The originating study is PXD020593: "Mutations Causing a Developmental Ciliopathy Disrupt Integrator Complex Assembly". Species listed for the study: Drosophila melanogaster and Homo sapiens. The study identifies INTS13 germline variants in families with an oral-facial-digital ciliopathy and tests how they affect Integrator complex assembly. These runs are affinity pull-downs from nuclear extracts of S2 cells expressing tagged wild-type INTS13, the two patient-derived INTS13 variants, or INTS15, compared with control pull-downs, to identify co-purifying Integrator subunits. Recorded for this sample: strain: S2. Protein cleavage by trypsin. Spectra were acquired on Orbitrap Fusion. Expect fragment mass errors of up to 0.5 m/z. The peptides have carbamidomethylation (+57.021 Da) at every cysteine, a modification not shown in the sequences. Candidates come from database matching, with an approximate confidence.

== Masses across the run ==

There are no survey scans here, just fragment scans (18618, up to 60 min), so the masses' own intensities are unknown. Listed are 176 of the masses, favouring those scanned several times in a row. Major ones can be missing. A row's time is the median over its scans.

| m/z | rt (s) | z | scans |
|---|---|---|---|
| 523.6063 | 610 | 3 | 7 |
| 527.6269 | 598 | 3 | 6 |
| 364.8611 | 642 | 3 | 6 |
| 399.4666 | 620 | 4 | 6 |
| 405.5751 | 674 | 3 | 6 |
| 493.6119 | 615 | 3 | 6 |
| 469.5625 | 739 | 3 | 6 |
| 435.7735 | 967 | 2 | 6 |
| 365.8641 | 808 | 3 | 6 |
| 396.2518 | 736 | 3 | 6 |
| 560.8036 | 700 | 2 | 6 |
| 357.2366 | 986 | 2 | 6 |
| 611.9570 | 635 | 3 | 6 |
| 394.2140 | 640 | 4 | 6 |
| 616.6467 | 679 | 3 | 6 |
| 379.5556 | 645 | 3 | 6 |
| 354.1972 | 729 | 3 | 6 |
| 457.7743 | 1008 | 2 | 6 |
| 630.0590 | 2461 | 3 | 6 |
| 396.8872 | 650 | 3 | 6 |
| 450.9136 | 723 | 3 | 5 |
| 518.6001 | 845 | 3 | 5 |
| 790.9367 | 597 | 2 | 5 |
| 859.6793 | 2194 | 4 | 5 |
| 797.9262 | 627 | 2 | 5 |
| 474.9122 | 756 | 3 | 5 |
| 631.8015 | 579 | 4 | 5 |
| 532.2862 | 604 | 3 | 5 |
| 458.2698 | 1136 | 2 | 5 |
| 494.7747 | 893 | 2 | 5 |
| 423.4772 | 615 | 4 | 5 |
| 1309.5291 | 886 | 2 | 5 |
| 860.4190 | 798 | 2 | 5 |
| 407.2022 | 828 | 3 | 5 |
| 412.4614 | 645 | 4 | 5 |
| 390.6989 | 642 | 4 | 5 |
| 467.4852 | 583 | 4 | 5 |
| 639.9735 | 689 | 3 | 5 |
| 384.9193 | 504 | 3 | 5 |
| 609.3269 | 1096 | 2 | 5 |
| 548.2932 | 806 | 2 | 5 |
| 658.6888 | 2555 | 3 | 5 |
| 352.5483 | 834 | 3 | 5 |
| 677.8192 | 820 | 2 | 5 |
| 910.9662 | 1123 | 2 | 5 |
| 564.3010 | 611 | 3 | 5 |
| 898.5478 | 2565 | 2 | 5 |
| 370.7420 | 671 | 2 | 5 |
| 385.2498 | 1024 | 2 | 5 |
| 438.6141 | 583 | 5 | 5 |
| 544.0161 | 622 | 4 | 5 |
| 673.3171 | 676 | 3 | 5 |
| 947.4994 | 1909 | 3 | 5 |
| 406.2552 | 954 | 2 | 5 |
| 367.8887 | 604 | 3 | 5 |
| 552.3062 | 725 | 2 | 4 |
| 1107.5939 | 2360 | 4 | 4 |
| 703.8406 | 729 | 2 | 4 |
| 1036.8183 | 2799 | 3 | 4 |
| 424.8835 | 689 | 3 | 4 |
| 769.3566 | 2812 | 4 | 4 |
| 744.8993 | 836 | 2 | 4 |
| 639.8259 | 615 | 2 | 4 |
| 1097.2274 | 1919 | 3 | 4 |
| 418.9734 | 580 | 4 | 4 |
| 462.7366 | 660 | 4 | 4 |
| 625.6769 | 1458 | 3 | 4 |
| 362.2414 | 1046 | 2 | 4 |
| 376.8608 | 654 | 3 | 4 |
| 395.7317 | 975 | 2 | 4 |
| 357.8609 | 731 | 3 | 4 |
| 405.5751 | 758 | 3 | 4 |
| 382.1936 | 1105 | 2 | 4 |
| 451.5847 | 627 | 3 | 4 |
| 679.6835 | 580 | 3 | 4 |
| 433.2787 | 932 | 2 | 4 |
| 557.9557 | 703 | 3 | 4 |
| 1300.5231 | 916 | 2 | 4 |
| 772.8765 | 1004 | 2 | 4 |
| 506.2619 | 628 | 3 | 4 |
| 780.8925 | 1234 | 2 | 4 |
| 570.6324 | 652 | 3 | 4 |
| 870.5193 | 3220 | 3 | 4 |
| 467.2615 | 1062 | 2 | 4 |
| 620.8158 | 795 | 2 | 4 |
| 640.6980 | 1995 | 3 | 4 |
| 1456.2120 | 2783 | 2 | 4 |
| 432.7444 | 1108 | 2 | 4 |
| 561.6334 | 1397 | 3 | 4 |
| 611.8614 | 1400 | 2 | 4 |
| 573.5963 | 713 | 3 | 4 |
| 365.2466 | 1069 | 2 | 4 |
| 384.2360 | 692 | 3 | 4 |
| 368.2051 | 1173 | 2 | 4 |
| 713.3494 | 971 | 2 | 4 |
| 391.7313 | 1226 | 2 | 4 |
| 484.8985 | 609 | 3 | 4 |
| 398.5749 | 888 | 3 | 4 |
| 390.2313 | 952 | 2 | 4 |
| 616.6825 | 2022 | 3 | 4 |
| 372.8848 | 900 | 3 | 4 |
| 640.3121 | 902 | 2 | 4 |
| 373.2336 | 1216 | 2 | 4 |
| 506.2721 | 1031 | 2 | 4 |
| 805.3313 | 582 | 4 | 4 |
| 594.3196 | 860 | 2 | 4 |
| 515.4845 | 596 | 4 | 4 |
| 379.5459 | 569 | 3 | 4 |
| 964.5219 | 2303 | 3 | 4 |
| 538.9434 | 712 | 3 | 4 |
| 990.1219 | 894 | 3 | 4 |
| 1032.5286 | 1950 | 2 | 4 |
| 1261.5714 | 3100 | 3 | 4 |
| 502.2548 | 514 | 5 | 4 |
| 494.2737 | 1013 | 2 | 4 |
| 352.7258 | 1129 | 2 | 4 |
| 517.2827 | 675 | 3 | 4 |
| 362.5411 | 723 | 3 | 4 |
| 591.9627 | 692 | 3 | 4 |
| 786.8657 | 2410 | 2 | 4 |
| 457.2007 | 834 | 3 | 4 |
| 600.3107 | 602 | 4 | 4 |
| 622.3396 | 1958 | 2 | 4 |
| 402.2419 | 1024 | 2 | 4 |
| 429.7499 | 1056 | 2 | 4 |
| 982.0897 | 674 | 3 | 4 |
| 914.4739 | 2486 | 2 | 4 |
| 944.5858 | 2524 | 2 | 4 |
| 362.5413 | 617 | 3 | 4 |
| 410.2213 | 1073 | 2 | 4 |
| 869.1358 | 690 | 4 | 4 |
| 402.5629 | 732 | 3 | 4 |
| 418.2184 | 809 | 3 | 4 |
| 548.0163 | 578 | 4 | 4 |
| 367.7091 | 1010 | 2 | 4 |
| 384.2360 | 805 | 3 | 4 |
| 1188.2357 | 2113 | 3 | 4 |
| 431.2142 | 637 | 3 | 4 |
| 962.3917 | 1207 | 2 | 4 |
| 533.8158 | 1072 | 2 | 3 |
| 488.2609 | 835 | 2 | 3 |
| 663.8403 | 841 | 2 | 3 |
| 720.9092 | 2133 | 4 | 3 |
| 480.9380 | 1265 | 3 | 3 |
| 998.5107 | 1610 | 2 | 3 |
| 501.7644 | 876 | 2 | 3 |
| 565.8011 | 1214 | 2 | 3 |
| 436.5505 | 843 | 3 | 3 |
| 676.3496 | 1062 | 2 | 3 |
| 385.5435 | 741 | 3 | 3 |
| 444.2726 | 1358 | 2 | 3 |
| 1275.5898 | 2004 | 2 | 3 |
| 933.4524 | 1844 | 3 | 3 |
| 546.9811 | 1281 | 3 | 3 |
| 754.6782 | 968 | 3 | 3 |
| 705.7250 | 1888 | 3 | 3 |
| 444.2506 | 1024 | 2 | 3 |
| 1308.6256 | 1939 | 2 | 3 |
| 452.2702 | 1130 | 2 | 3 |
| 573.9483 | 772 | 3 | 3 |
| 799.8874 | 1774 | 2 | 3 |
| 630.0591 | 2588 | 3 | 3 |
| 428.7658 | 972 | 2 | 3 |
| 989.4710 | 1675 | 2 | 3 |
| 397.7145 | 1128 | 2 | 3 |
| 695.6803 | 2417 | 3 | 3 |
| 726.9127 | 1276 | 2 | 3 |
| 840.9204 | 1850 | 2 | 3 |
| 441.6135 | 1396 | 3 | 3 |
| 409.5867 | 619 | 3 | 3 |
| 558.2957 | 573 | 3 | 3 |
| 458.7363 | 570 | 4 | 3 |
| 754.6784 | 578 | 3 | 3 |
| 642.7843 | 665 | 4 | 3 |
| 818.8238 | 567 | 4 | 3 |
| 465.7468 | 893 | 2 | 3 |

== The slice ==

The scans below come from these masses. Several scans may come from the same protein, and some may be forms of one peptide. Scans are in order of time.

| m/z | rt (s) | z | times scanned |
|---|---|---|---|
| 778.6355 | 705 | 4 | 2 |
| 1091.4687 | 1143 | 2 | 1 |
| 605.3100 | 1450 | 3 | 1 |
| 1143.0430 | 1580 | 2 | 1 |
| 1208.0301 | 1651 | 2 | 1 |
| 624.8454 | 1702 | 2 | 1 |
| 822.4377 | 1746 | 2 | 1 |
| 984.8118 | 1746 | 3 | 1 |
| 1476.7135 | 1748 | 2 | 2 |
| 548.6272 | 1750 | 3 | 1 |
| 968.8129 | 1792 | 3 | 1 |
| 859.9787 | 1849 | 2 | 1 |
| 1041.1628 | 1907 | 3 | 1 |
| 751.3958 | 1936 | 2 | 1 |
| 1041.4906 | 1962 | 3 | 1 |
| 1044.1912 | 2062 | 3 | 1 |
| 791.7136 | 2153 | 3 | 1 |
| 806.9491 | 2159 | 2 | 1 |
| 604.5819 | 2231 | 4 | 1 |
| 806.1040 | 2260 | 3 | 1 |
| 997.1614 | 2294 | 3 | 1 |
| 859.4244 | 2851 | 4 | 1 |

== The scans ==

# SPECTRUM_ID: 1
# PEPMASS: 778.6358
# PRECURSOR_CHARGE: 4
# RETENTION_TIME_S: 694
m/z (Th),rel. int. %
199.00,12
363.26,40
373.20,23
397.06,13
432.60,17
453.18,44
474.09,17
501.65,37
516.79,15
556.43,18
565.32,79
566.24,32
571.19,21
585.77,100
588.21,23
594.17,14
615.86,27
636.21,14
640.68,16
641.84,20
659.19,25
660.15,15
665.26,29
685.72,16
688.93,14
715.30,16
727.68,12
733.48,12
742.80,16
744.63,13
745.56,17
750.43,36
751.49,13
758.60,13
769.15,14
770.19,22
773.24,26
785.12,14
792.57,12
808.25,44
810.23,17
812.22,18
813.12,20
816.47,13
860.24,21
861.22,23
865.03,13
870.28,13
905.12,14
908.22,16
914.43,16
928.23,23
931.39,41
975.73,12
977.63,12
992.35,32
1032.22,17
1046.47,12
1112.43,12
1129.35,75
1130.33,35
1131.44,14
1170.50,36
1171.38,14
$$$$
Best hit: NKPRPSQPPPAPPSN(deam)GSGGGTPTASNANTPTR (confidence 0.40); something unlisted (confidence 0.60)
Assignments: 373.20 = y3, 453.18 = b8++, 474.09 = y4, 501.65 = b9++, 516.79 = y10++, 565.32 = y11++, 571.19 = y5-NH3 or b17+++, 585.77 = b11++, 588.21 = y5, 615.86 = y12++, 659.19 = y6, 744.63 = y16++, 773.24 = y7, 808.25 = b7, 860.24 = y8, 931.39 = y9, 992.35 = b21++, 1032.22 = y10, 1046.47 = y23-H2O++, 1112.43 = y11-NH3, 1129.35 = y11, 1130.33 = y11 iso1, 1170.50 = b11, 1171.38 = b11 iso1

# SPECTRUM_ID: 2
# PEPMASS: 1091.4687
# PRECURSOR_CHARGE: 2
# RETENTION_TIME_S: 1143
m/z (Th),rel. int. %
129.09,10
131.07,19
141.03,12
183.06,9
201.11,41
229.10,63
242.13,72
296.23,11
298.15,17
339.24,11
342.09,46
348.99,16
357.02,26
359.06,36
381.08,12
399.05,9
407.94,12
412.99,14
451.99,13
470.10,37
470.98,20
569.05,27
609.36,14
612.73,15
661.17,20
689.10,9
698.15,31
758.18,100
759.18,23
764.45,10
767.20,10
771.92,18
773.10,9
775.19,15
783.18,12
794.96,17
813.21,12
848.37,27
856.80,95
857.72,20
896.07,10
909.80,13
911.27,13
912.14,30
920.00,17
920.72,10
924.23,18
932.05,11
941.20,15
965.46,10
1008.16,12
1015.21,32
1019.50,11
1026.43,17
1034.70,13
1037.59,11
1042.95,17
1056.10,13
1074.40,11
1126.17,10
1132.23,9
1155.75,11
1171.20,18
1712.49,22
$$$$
Best hit: IDIQPAEDEDDQDEGYTTK (confidence 0.99)
Assignments: 201.11 = a2, 229.10 = b2, 342.09 = b3, 348.99 = y3, 451.99 = b4-H2O, 470.10 = b4, 569.05 = y5, 698.15 = y6, 767.20 = b7, 813.21 = y7, 856.80 = y15++, 920.72 = y16++, 924.23 = y8-NH3, 941.20 = y8, 1034.70 = y18++, 1056.10 = y9, 1126.17 = b10, 1171.20 = y10, 1712.49 = y15

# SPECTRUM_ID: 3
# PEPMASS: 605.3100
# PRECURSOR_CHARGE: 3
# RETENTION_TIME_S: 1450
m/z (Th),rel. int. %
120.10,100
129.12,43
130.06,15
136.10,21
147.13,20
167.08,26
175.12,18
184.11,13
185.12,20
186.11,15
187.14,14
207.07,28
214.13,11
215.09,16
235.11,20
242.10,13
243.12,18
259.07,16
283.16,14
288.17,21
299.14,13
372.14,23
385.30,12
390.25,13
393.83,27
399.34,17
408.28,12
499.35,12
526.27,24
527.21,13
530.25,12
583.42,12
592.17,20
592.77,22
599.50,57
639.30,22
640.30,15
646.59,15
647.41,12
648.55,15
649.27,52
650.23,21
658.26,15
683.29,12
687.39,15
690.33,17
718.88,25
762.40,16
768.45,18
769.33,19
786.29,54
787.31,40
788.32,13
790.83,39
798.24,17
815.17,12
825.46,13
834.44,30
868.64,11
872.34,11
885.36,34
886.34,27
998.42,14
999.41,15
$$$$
Best hit: QMEELGQLVHPEYLK (confidence 0.98)
Assignments: 129.12 = y1-H2O, 136.10 = imm(Y), 147.13 = y1, 242.10 = y2-H2O or b2-H2O, 243.12 = y2-NH3 or b2-NH3, 393.83 = y6++, 583.42 = b10++ or y10-H2O++, 592.17 = y10++, 599.50 = p-H2O+++, 649.27 = y5, 650.23 = y5 iso1, 786.29 = y6, 834.44 = b14++, 885.36 = y7, 998.42 = y8

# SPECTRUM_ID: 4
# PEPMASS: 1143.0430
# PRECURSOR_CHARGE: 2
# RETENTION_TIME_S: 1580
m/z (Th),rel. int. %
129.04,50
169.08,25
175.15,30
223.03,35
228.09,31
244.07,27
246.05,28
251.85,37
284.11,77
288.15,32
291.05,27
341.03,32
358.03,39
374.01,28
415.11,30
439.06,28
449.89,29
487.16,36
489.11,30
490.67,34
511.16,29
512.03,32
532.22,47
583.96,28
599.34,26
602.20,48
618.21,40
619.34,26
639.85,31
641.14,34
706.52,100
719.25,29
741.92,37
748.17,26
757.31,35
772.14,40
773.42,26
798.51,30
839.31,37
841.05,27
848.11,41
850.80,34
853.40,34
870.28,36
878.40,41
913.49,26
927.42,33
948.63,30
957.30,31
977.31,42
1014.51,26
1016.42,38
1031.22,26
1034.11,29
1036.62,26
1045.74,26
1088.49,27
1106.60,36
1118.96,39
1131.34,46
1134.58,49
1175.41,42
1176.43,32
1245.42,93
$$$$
Best hit: VALMNQDPGNPNWETAQMIR (confidence 0.99)
Assignments: 175.15 = y1, 284.11 = b3, 288.15 = y2, 415.11 = b4, 511.16 = b5-H2O, 512.03 = b5-NH3, 618.21 = y5, 719.25 = y6, 748.17 = y13-H2O++, 757.31 = y13++, 772.14 = b7, 848.11 = y7, 1034.11 = y8, 1245.42 = y10

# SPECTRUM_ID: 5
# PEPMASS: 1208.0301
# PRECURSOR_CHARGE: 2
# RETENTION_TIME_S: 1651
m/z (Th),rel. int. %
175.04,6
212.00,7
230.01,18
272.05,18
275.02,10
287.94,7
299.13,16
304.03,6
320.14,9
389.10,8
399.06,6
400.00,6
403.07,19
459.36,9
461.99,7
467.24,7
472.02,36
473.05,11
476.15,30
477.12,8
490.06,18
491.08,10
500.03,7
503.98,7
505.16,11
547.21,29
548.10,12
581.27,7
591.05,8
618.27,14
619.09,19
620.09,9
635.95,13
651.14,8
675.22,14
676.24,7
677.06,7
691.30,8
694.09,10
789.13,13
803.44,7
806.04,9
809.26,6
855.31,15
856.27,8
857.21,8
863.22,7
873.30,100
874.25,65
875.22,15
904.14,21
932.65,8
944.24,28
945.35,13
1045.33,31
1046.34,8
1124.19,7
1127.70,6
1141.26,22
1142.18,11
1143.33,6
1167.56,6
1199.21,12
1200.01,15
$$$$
Best hit: (ac)-MNDSFGDFNATQTAPTGAASNQK (confidence 0.99)
Assignments: 275.02 = y2, 287.94 = b2, 389.10 = y3, 403.07 = b3, 461.99 = a4, 472.02 = b4-H2O, 476.15 = y4, 477.12 = y4 iso1, 490.06 = b4, 547.21 = y5, 548.10 = y5 iso1, 618.27 = y6, 619.09 = b5-H2O, 675.22 = y7, 694.09 = b6, 809.26 = b7, 855.31 = y9-H2O, 873.30 = y9, 874.25 = y9 iso1, 944.24 = y10, 945.35 = y10 iso1, 1045.33 = y11, 1046.34 = y11 iso1, 1124.19 = b10-NH3, 1141.26 = b10, 1142.18 = b10 iso1, 1199.21 = p-H2O++

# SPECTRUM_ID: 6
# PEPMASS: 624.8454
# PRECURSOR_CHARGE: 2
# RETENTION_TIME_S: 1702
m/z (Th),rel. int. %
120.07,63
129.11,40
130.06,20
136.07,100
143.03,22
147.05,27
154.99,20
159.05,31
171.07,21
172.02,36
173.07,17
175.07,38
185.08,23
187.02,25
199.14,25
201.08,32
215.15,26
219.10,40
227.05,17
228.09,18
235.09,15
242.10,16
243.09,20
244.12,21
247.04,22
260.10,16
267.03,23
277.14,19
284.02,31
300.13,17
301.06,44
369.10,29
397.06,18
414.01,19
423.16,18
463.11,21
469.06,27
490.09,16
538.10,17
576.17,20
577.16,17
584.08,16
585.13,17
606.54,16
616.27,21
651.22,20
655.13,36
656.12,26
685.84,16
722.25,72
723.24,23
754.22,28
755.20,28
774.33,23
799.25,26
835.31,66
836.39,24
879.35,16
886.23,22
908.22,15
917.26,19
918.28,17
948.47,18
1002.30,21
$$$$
Best hit: GNELIALDYLK (confidence 0.99)
Assignments: 129.11 = y1-H2O, 136.07 = imm(Y), 147.05 = y1, 154.99 = b2-NH3, 172.02 = b2, 242.10 = y2-H2O, 243.09 = y2-NH3, 260.10 = y2, 284.02 = b3-NH3, 301.06 = b3, 397.06 = b4-NH3, 414.01 = b4, 423.16 = y3, 538.10 = y4, 651.22 = y5, 722.25 = y6, 723.24 = y6 iso1, 835.31 = y7, 836.39 = y7 iso1, 948.47 = y8

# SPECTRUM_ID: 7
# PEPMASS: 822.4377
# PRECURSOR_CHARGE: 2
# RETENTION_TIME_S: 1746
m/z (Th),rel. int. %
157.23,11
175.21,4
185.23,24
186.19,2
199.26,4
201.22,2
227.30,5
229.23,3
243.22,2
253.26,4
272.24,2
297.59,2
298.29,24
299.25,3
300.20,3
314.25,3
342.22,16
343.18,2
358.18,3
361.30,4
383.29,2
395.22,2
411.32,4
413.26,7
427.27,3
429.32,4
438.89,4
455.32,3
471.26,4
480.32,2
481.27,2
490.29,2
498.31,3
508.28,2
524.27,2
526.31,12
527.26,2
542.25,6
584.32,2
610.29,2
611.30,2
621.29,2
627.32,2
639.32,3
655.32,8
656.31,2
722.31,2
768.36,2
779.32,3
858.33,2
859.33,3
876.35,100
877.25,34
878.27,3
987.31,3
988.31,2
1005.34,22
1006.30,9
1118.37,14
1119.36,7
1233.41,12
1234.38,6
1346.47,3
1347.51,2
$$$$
Best hit: AILLDLEPGTMESVR (confidence 0.99)
Assignments: 157.23 = a2, 175.21 = y1, 185.23 = b2, 298.29 = b3, 361.30 = y3, 383.29 = a4, 411.32 = b4, 438.89 = y8++, 490.29 = y4, 498.31 = a5, 508.28 = b5-H2O, 526.31 = b5, 527.26 = b5 iso1, 639.32 = b6, 722.31 = y6, 768.36 = b7, 779.32 = y7, 859.33 = y8-NH3, 876.35 = y8, 877.25 = y8 iso1, 987.31 = y9-H2O, 988.31 = y9-H2O iso1, 1005.34 = y9, 1006.30 = y9 iso1, 1118.37 = y10, 1119.36 = y10 iso1, 1233.41 = y11, 1234.38 = y11 iso1

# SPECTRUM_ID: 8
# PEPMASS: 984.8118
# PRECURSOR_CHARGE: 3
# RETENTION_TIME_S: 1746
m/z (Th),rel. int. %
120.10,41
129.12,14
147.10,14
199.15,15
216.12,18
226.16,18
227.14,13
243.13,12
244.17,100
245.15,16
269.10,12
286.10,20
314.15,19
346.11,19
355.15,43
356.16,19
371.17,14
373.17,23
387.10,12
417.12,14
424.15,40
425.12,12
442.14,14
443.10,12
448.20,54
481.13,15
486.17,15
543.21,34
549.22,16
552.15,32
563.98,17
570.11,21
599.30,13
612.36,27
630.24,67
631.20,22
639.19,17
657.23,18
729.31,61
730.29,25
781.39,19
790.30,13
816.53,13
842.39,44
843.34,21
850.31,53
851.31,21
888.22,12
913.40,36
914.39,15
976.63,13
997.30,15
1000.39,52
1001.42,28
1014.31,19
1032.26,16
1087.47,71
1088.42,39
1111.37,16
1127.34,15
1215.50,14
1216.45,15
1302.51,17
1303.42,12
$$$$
Best hit: GGAGAGAGASSGSGSIADFTASQSSAIVSGLEPK (confidence 0.99)
Assignments: 120.10 = imm(F), 147.10 = y1, 226.16 = y2-H2O, 243.13 = b4, 244.17 = y2, 286.10 = a5, 314.15 = b5, 371.17 = b6, 373.17 = y3, 424.15 = b7-H2O, 425.12 = b7-H2O iso1, 442.14 = b7, 481.13 = b8-H2O, 486.17 = y4, 543.21 = y5, 552.15 = b9-H2O, 570.11 = b9, 630.24 = y6, 631.20 = y6 iso1, 639.19 = b10-H2O, 657.23 = b10, 729.31 = y7, 730.29 = y7 iso1, 781.39 = b20-H2O++, 790.30 = b20++, 842.39 = y8, 843.34 = y8 iso1, 888.22 = b13, 913.40 = y9, 914.39 = y9 iso1, 1000.39 = y10, 1001.42 = y10 iso1, 1014.31 = b15-H2O, 1032.26 = b15, 1087.47 = y11, 1088.42 = y11 iso1, 1127.34 = b16-H2O, 1215.50 = y12, 1216.45 = b17, 1302.51 = y13, 1303.42 = y13 iso1

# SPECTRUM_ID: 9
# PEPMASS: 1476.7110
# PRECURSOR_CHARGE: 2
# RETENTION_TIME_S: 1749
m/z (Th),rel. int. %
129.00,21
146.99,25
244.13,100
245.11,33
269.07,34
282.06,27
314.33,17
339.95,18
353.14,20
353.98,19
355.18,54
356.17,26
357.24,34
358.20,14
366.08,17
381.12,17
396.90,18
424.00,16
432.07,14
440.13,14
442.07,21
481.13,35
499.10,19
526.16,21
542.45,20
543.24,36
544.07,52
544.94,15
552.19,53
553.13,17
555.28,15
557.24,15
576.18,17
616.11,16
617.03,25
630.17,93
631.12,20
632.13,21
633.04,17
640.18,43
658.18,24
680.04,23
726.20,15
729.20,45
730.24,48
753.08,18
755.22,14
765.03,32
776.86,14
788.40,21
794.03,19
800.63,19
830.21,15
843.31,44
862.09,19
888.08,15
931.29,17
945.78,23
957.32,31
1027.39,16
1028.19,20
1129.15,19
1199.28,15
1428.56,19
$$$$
Same neutral mass as scan 8, in a different charge state and at about the same time. Recurring here: scan 8's b7, b13, y1, y2, y5, y6 and y7.
Best hit: GGAGAGAGASSGSGSIADFTASQSSAIVSGLEPK (confidence 0.90)
Assignments: 129.00 = y1-H2O, 146.99 = y1, 244.13 = y2, 353.14 = b6-H2O, 424.00 = b7-H2O, 442.07 = b7, 481.13 = b8-H2O, 499.10 = b8, 526.16 = y5-NH3, 543.24 = y5, 552.19 = b9-H2O, 553.13 = b9-H2O iso1, 630.17 = y6, 631.12 = y6 iso1, 726.20 = b11-H2O, 729.20 = y7, 888.08 = b13

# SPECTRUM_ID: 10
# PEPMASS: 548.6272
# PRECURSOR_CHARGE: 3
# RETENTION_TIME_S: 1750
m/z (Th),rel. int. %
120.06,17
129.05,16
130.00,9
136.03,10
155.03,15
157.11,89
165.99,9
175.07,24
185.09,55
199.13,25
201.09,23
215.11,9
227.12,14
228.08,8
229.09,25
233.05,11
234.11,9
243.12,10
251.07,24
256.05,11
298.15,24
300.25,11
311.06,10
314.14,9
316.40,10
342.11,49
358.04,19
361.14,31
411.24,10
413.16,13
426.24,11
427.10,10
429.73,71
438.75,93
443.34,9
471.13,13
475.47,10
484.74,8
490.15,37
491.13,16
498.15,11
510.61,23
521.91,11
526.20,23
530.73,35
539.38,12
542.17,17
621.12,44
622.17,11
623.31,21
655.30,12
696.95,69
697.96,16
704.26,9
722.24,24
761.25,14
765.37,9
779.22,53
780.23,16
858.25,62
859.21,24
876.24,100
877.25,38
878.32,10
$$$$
The same neutral mass as scan 7, at another charge and at about the same time. Recurring here: scan 7's b5, y1, y3, y4, y6, y7, y8 and y8++.
Best hit: AILLDLEPGTMESVR (confidence 0.99)
Assignments: 157.11 = a2, 175.07 = y1, 185.09 = b2, 256.05 = y2-H2O, 298.15 = b3, 361.14 = y3, 411.24 = b4, 438.75 = y8++, 490.15 = y4, 491.13 = y4 iso1, 526.20 = b5, 621.12 = y5, 622.17 = y5 iso1, 704.26 = y6-H2O, 722.24 = y6, 779.22 = y7, 780.23 = y7 iso1, 876.24 = y8, 877.25 = y8 iso1

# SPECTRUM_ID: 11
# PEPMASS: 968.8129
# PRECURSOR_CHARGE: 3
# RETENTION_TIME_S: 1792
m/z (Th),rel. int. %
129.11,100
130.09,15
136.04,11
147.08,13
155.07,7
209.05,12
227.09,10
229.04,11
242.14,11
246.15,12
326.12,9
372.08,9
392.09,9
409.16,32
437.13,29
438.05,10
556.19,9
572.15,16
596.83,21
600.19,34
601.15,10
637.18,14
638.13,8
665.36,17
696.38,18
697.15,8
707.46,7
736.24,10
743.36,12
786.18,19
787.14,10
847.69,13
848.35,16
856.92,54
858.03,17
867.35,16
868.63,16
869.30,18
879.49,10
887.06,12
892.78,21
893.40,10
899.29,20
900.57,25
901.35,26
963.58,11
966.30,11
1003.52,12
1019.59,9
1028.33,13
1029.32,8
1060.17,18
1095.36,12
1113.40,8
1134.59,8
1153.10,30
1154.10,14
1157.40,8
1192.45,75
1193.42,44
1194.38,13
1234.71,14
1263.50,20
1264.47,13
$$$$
Best hit: IDAHYWLEEGDALKAPEVMVNNYVK (confidence 0.99)
Assignments: 129.11 = y1-H2O, 136.04 = imm(Y), 147.08 = y1, 229.04 = b2, 246.15 = y2, 392.09 = y3-NH3, 409.16 = y3, 437.13 = b4, 438.05 = b4 iso1, 596.83 = y10++, 600.19 = b5, 601.15 = b5 iso1, 637.18 = y5, 665.36 = b11++, 696.38 = y12++, 736.24 = y6, 786.18 = b6, 787.14 = b6 iso1, 856.92 = b15++, 867.35 = y7, 869.30 = y22+++, 892.78 = y23+++, 899.29 = b7, 966.30 = y8, 1003.52 = y18++, 1019.59 = b18++, 1028.33 = b8, 1029.32 = b8 iso1, 1060.17 = y19++, 1095.36 = y9, 1134.59 = b20++, 1153.10 = y20++, 1157.40 = b9, 1192.45 = y10, 1193.42 = y10 iso1, 1234.71 = y21++, 1263.50 = y11, 1264.47 = y11 iso1

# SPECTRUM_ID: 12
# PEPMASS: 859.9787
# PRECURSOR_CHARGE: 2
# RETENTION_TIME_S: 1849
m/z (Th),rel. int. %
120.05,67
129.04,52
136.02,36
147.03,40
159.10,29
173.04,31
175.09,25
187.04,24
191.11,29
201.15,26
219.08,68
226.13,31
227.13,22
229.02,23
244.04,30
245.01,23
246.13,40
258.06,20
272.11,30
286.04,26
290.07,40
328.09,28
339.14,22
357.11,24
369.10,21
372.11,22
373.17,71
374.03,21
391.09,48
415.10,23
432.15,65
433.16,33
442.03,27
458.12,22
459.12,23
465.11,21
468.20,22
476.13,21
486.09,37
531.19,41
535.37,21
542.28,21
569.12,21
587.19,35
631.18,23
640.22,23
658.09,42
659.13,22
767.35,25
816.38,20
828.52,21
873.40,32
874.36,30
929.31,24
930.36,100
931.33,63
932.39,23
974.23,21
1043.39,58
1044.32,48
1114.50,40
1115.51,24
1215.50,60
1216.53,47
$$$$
Best hit: FAATITAIGNEVVWVK (confidence 0.99)
Assignments: 129.04 = y1-H2O, 147.03 = y1, 159.10 = imm(W), 191.11 = a2, 219.08 = b2, 229.02 = y2-NH3, 246.13 = y2, 272.11 = b3-H2O, 290.07 = b3, 373.17 = b4-H2O, 374.03 = b4-H2O iso1, 391.09 = b4, 415.10 = y3-NH3, 432.15 = y3, 476.13 = a5, 486.09 = b5-H2O, 531.19 = y4, 587.19 = b6-H2O, 873.40 = y7, 930.36 = y8, 931.33 = y8 iso1, 1043.39 = y9, 1044.32 = y9 iso1, 1114.50 = y10, 1115.51 = y10 iso1, 1215.50 = y11, 1216.53 = y11 iso1

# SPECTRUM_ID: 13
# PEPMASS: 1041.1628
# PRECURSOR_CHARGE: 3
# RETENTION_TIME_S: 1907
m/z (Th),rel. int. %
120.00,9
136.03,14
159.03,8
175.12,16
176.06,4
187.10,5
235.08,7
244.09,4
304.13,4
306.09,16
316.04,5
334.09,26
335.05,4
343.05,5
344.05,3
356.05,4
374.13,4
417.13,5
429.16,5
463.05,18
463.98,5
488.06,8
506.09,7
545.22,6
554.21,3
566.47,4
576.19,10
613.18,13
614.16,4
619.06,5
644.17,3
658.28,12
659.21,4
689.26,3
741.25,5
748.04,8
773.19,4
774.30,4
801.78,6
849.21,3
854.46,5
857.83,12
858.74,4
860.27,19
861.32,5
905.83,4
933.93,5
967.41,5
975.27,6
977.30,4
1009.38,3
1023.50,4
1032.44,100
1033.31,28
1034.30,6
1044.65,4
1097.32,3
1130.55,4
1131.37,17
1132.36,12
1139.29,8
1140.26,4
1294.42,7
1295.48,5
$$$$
Best hit: FWEIISEEHGIDSNGIYVGDSDLQLER (confidence 0.99)
Assignments: 120.00 = imm(F), 136.03 = imm(Y), 159.03 = imm(W), 175.12 = y1, 304.13 = y2, 306.09 = a2, 316.04 = b2-H2O, 334.09 = b2, 417.13 = y3, 463.05 = b3, 463.98 = b3 iso1, 545.22 = y4, 576.19 = b4, 658.28 = y5, 659.21 = y5 iso1, 689.26 = b5, 857.83 = b15++, 860.27 = y7, 861.32 = y7 iso1, 1032.44 = y9, 1033.31 = y9 iso1, 1044.65 = y19++, 1131.37 = y10 or b20++

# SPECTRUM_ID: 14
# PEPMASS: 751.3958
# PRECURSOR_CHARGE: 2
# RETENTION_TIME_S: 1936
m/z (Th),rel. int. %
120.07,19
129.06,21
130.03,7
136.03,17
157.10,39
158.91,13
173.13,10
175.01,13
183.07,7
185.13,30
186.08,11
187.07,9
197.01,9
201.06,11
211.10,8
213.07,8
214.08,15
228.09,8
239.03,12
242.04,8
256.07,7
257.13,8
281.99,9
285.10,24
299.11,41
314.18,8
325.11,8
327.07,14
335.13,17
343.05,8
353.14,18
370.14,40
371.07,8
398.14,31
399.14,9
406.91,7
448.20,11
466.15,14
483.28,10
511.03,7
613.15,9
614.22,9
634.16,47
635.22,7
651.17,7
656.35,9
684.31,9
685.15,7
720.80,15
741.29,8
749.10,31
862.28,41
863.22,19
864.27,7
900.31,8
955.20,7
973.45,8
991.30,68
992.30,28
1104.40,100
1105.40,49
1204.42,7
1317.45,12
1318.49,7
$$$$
Best hit: ALGGVIELDWICR (confidence 0.99)
Assignments: 157.10 = a2, 158.91 = imm(W), 175.01 = y1, 185.13 = b2, 214.08 = a3, 242.04 = b3, 281.99 = b4-NH3, 299.11 = b4, 335.13 = y2, 370.14 = a5, 398.14 = b5, 399.14 = b5 iso1, 448.20 = y3, 634.16 = y4, 635.22 = y4 iso1, 749.10 = y5, 862.28 = y6, 863.22 = y6 iso1, 973.45 = y7-H2O, 991.30 = y7, 992.30 = y7 iso1, 1104.40 = y8, 1105.40 = y8 iso1, 1317.45 = y11, 1318.49 = y11 iso1

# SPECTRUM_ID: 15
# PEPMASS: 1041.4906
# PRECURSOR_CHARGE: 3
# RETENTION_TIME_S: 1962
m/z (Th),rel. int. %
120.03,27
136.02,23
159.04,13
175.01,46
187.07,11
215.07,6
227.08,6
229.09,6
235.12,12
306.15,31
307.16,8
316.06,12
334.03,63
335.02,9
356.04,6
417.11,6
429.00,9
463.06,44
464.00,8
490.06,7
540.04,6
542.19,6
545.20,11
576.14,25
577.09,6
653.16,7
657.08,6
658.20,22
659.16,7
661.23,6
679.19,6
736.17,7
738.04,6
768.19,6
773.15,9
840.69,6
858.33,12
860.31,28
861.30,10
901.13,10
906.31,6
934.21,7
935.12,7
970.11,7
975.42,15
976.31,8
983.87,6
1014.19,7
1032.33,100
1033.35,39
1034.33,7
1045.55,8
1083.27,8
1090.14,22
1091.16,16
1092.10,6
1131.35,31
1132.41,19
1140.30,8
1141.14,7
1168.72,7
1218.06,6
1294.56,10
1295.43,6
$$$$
Relative to scan 13, the neutral mass is about 0.98 Da heavier. Recurring here: that scan's b3, b4, y1, y3, y4, y5, y7 and y9.
Best hit: FWEIISEEHGIDSN(deam)GIYVGDSDLQLER (confidence 0.80); something unlisted (confidence 0.20)
Assignments: 120.03 = imm(F), 136.02 = imm(Y), 159.04 = imm(W), 175.01 = y1, 306.15 = a2, 316.06 = b2-H2O, 334.03 = b2, 417.11 = y3, 463.06 = b3, 464.00 = b3 iso1, 545.20 = y4, 576.14 = b4, 577.09 = b4 iso1, 658.20 = y5, 659.16 = y5 iso1, 661.23 = a5, 773.15 = y6, 858.33 = b15++, 860.31 = y7, 861.30 = y7 iso1, 975.42 = y8, 1032.33 = y9, 1033.35 = y9 iso1, 1131.35 = y10, 1132.41 = y10 iso1, 1294.56 = y11, 1295.43 = y11 iso1

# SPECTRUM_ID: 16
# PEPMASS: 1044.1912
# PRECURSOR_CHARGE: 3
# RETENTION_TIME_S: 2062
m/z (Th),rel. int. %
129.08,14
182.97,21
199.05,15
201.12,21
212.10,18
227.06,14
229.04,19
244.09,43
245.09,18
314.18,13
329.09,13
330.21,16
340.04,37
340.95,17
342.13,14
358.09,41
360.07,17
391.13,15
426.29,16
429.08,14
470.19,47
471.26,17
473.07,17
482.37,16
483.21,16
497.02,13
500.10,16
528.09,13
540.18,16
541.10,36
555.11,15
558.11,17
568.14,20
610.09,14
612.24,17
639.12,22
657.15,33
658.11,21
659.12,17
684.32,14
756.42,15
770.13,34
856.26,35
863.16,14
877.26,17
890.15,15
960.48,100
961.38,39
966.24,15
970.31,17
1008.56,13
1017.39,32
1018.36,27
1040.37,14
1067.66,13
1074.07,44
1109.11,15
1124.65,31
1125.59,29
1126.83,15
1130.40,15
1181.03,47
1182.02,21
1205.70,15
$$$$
Best hit: EVELDAILTLNPELMQDTVEQHAAPEPK (confidence 0.99)
Assignments: 129.08 = y1-H2O, 201.12 = a2, 227.06 = y2-NH3, 229.04 = b2, 244.09 = y2, 340.04 = b3-H2O, 358.09 = b3, 470.19 = y4, 541.10 = y5, 568.14 = b5-H2O, 612.24 = y6, 657.15 = b6, 877.26 = y8, 960.48 = y17++, 1008.56 = y18-H2O++, 1017.39 = y18++, 1074.07 = y19++, 1124.65 = y20++, 1181.03 = y21++

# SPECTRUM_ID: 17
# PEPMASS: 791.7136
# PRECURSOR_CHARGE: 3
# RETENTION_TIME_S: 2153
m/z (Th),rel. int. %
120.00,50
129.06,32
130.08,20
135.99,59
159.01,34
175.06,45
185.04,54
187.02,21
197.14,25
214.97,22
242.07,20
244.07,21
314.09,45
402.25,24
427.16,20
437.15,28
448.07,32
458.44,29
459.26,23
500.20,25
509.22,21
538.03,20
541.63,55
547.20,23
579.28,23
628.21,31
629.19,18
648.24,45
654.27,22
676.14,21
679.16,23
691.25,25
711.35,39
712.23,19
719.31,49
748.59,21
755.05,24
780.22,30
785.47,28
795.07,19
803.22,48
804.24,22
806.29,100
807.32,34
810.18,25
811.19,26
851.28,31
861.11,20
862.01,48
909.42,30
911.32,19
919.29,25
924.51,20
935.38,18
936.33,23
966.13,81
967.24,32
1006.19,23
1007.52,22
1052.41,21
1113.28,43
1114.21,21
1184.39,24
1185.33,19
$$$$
Best hit: VCDTTLLLTTAAFGDDEIFDR (confidence 0.90)
Assignments: 120.00 = imm(F), 175.06 = y1, 242.07 = b2-H2O, 402.25 = b7++, 437.15 = y3, 628.21 = y11++, 679.16 = y5, 803.22 = b7, 804.24 = b7 iso1, 909.42 = y7, 966.13 = y8, 967.24 = y8 iso1, 1113.28 = y9, 1114.21 = y9 iso1, 1184.39 = y10, 1185.33 = y10 iso1

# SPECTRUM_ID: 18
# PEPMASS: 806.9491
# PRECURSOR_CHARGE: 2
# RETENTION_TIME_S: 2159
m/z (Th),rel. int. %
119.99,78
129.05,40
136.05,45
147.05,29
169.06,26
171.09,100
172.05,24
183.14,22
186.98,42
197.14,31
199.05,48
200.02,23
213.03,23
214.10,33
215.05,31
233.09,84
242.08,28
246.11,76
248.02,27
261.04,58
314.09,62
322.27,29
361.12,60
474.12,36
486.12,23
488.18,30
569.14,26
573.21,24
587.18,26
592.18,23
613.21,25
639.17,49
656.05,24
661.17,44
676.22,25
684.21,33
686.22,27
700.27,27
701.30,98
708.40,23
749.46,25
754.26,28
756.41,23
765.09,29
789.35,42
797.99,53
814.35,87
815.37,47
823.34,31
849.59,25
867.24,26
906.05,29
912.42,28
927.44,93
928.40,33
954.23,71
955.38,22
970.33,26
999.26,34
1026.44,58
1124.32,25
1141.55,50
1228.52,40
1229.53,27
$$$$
Best hit: VVDASDVLLQVLDAR (confidence 0.99)
Assignments: 171.09 = a2, 199.05 = b2, 246.11 = y2, 314.09 = b3, 361.12 = y3, 474.12 = y4, 569.14 = b6-H2O, 573.21 = y5, 587.18 = b6, 686.22 = b7, 701.30 = y6, 797.99 = p-H2O++, 814.35 = y7, 815.37 = y7 iso1, 912.42 = b9, 927.44 = y8, 928.40 = y8 iso1, 1026.44 = y9, 1141.55 = y10, 1228.52 = y11, 1229.53 = y11 iso1

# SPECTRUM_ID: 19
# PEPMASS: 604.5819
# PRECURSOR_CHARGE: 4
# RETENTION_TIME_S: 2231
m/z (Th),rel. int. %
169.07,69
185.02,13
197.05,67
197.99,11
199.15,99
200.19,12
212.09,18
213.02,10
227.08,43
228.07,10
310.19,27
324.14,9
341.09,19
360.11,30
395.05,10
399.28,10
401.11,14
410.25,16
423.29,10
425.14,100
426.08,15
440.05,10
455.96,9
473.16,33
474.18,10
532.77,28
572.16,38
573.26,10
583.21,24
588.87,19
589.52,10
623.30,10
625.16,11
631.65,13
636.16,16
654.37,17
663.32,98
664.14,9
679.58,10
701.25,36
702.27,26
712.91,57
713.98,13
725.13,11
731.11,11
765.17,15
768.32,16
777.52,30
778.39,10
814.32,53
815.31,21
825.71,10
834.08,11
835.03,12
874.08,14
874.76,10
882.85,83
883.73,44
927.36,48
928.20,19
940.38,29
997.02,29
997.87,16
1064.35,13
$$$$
Best hit: LLPVLDPNEVCTHLLEVLNAR (confidence 0.99)
Assignments: 199.15 = a2, 227.08 = b2, 324.14 = b3, 360.11 = y3, 423.29 = b4, 473.16 = y4, 474.18 = y4 iso1, 532.77 = y9++, 572.16 = y5, 573.26 = y5 iso1, 583.21 = y10++, 623.30 = a6, 663.32 = y11++, 701.25 = y6, 712.91 = y12++, 768.32 = y13-H2O++ or y20+++, 777.52 = y13++, 814.32 = y7, 815.31 = y7 iso1, 882.85 = y15++, 927.36 = y8, 928.20 = y8 iso1, 940.38 = y16++, 997.02 = y17++, 1064.35 = y9

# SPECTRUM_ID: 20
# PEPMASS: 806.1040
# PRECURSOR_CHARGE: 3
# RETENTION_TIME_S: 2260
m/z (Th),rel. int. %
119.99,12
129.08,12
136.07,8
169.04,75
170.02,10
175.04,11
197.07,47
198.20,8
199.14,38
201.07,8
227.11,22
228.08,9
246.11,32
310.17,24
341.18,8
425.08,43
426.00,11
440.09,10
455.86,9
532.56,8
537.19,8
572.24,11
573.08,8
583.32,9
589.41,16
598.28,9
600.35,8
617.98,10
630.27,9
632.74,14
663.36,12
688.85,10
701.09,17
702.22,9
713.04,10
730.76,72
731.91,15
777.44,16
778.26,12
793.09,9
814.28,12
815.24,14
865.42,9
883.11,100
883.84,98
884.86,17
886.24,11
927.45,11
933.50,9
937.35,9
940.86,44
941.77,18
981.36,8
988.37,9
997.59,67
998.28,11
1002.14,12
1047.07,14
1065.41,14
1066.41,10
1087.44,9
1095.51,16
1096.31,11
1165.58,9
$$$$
Compared with scan 19, the neutral mass is about 0.99 Da heavier. Shared peaks include scan 19's y7, y8, y10++, y11++, y12++, y13++, y15++ and y16++.
Best hit: LLPVLDPN(deam)EVCTHLLEVLNAR (confidence 0.90)
Assignments: 175.04 = y1, 199.14 = a2, 227.11 = b2, 246.11 = y2, 537.19 = b10-H2O++, 572.24 = y5, 583.32 = y10++, 589.41 = y15+++, 663.36 = y11++, 713.04 = y12++, 730.76 = y19+++, 777.44 = y13++, 793.09 = b14-H2O++, 814.28 = y7, 883.11 = y15++, 927.45 = y8, 940.86 = y16++, 997.59 = y17++, 1047.07 = y18++, 1095.51 = y19++, 1165.58 = y10

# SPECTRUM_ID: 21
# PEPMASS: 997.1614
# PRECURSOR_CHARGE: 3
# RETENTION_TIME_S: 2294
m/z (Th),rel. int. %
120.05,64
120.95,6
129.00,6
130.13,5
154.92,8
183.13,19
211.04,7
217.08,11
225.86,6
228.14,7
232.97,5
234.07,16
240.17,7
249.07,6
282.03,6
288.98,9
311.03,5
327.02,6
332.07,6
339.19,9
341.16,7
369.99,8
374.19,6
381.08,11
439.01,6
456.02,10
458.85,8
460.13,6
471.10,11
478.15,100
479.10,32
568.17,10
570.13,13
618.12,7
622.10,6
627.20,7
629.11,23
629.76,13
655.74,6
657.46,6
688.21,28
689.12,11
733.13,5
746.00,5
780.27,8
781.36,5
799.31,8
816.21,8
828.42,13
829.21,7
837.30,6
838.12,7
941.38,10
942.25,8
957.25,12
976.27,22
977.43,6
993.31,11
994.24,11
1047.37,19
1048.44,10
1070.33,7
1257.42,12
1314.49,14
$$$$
Best hit: not identified

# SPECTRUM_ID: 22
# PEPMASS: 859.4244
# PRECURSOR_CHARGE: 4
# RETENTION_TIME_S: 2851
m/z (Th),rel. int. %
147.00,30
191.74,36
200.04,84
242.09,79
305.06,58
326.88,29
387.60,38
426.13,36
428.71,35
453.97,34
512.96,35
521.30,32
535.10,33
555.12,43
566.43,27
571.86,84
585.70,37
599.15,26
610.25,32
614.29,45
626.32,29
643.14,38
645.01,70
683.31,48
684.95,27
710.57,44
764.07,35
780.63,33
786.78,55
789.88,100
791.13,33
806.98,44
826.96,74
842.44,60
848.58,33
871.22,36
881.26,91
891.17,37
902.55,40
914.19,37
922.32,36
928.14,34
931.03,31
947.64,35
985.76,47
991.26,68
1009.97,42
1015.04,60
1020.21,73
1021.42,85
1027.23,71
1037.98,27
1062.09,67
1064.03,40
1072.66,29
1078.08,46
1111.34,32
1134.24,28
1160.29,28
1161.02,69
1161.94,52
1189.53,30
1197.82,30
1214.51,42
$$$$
Best hit: no peptide assigned

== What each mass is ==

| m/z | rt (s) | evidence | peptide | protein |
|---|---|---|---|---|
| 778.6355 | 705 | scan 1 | NKPRPSQPPPAPPSN(deam)GSGGGTPTASNANTPTR (only a guess) | SCAR, if the peptide is right |
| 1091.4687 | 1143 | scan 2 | IDIQPAEDEDDQDEGYTTK | Bap111 |
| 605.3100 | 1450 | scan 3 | QMEELGQLVHPEYLK | RE74901p (Q8MS11) |
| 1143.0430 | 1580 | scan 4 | VALMNQDPGNPNWETAQMIR | Klp10A |
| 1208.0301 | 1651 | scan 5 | (ac)-MNDSFGDFNATQTAPTGAASNQK | a variant or close relative of CG9273-PA (C0MJ04) |
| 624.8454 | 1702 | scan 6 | GNELIALDYLK | Tsr1 |
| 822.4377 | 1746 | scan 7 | AILLDLEPGTMESVR | betaTub60D |
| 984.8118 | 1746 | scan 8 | GGAGAGAGASSGSGSIADFTASQSSAIVSGLEPK | CG9273-PA (C0MJ04) |
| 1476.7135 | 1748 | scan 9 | GGAGAGAGASSGSGSIADFTASQSSAIVSGLEPK | CG9273-PA (C0MJ04) |
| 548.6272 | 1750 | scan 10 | AILLDLEPGTMESVR | betaTub60D |
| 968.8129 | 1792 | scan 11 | IDAHYWLEEGDALKAPEVMVNNYVK | CG9273-PA (C0MJ04) |
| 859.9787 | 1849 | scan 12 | FAATITAIGNEVVWVK | RE74901p (Q8MS11) |
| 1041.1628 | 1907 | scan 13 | FWEIISEEHGIDSNGIYVGDSDLQLER | betaTub60D |
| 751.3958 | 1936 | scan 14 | ALGGVIELDWICR | Ythdc1 |
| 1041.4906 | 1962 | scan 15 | FWEIISEEHGIDSN(deam)GIYVGDSDLQLER (uncertain) | betaTub60D, if the peptide is right |
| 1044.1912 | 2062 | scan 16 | EVELDAILTLNPELMQDTVEQHAAPEPK | Klp10A |
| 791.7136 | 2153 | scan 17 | VCDTTLLLTTAAFGDDEIFDR | Tsr1 |
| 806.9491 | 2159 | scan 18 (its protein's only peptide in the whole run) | VVDASDVLLQVLDAR | Ns2 (rests on one peptide) |
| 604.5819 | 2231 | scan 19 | LLPVLDPNEVCTHLLEVLNAR | CG9273-PA (C0MJ04) |
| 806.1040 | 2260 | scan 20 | LLPVLDPN(deam)EVCTHLLEVLNAR | CG9273-PA (C0MJ04) |
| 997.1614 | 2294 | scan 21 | unknown | - |
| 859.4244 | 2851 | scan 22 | unknown | - |

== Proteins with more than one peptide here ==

- Scans 3 and 12: 2 peptides of RE74901p (CG14220, Q8MS11). These scans cover residues 75-89 and 288-303 of its 327 residues.
- Scans 4 and 16: 2 peptides of Kinesin-like protein Klp10A (Klp10A, Q960Z0). These scans cover residues 48-75 and 238-257 of its 805 residues.
- Scans 5, 8, 9, 11, 19 and 20: 4 peptides of CG9273-PA (CG9273, C0MJ04) or of its close relatives.
- Scans 6 and 17: 2 peptides of Pre-rRNA-processing protein TSR1 homolog (Tsr1, Q9VP47). These scans cover residues 144-175 of its 814 residues.
- Scans 7, 10 and 13: 2 peptides of Tubulin beta-3 chain (betaTub60D, P08841). These scans cover residues 20-46 and 69-83 of its 454 residues. Scan 15 may belong here too.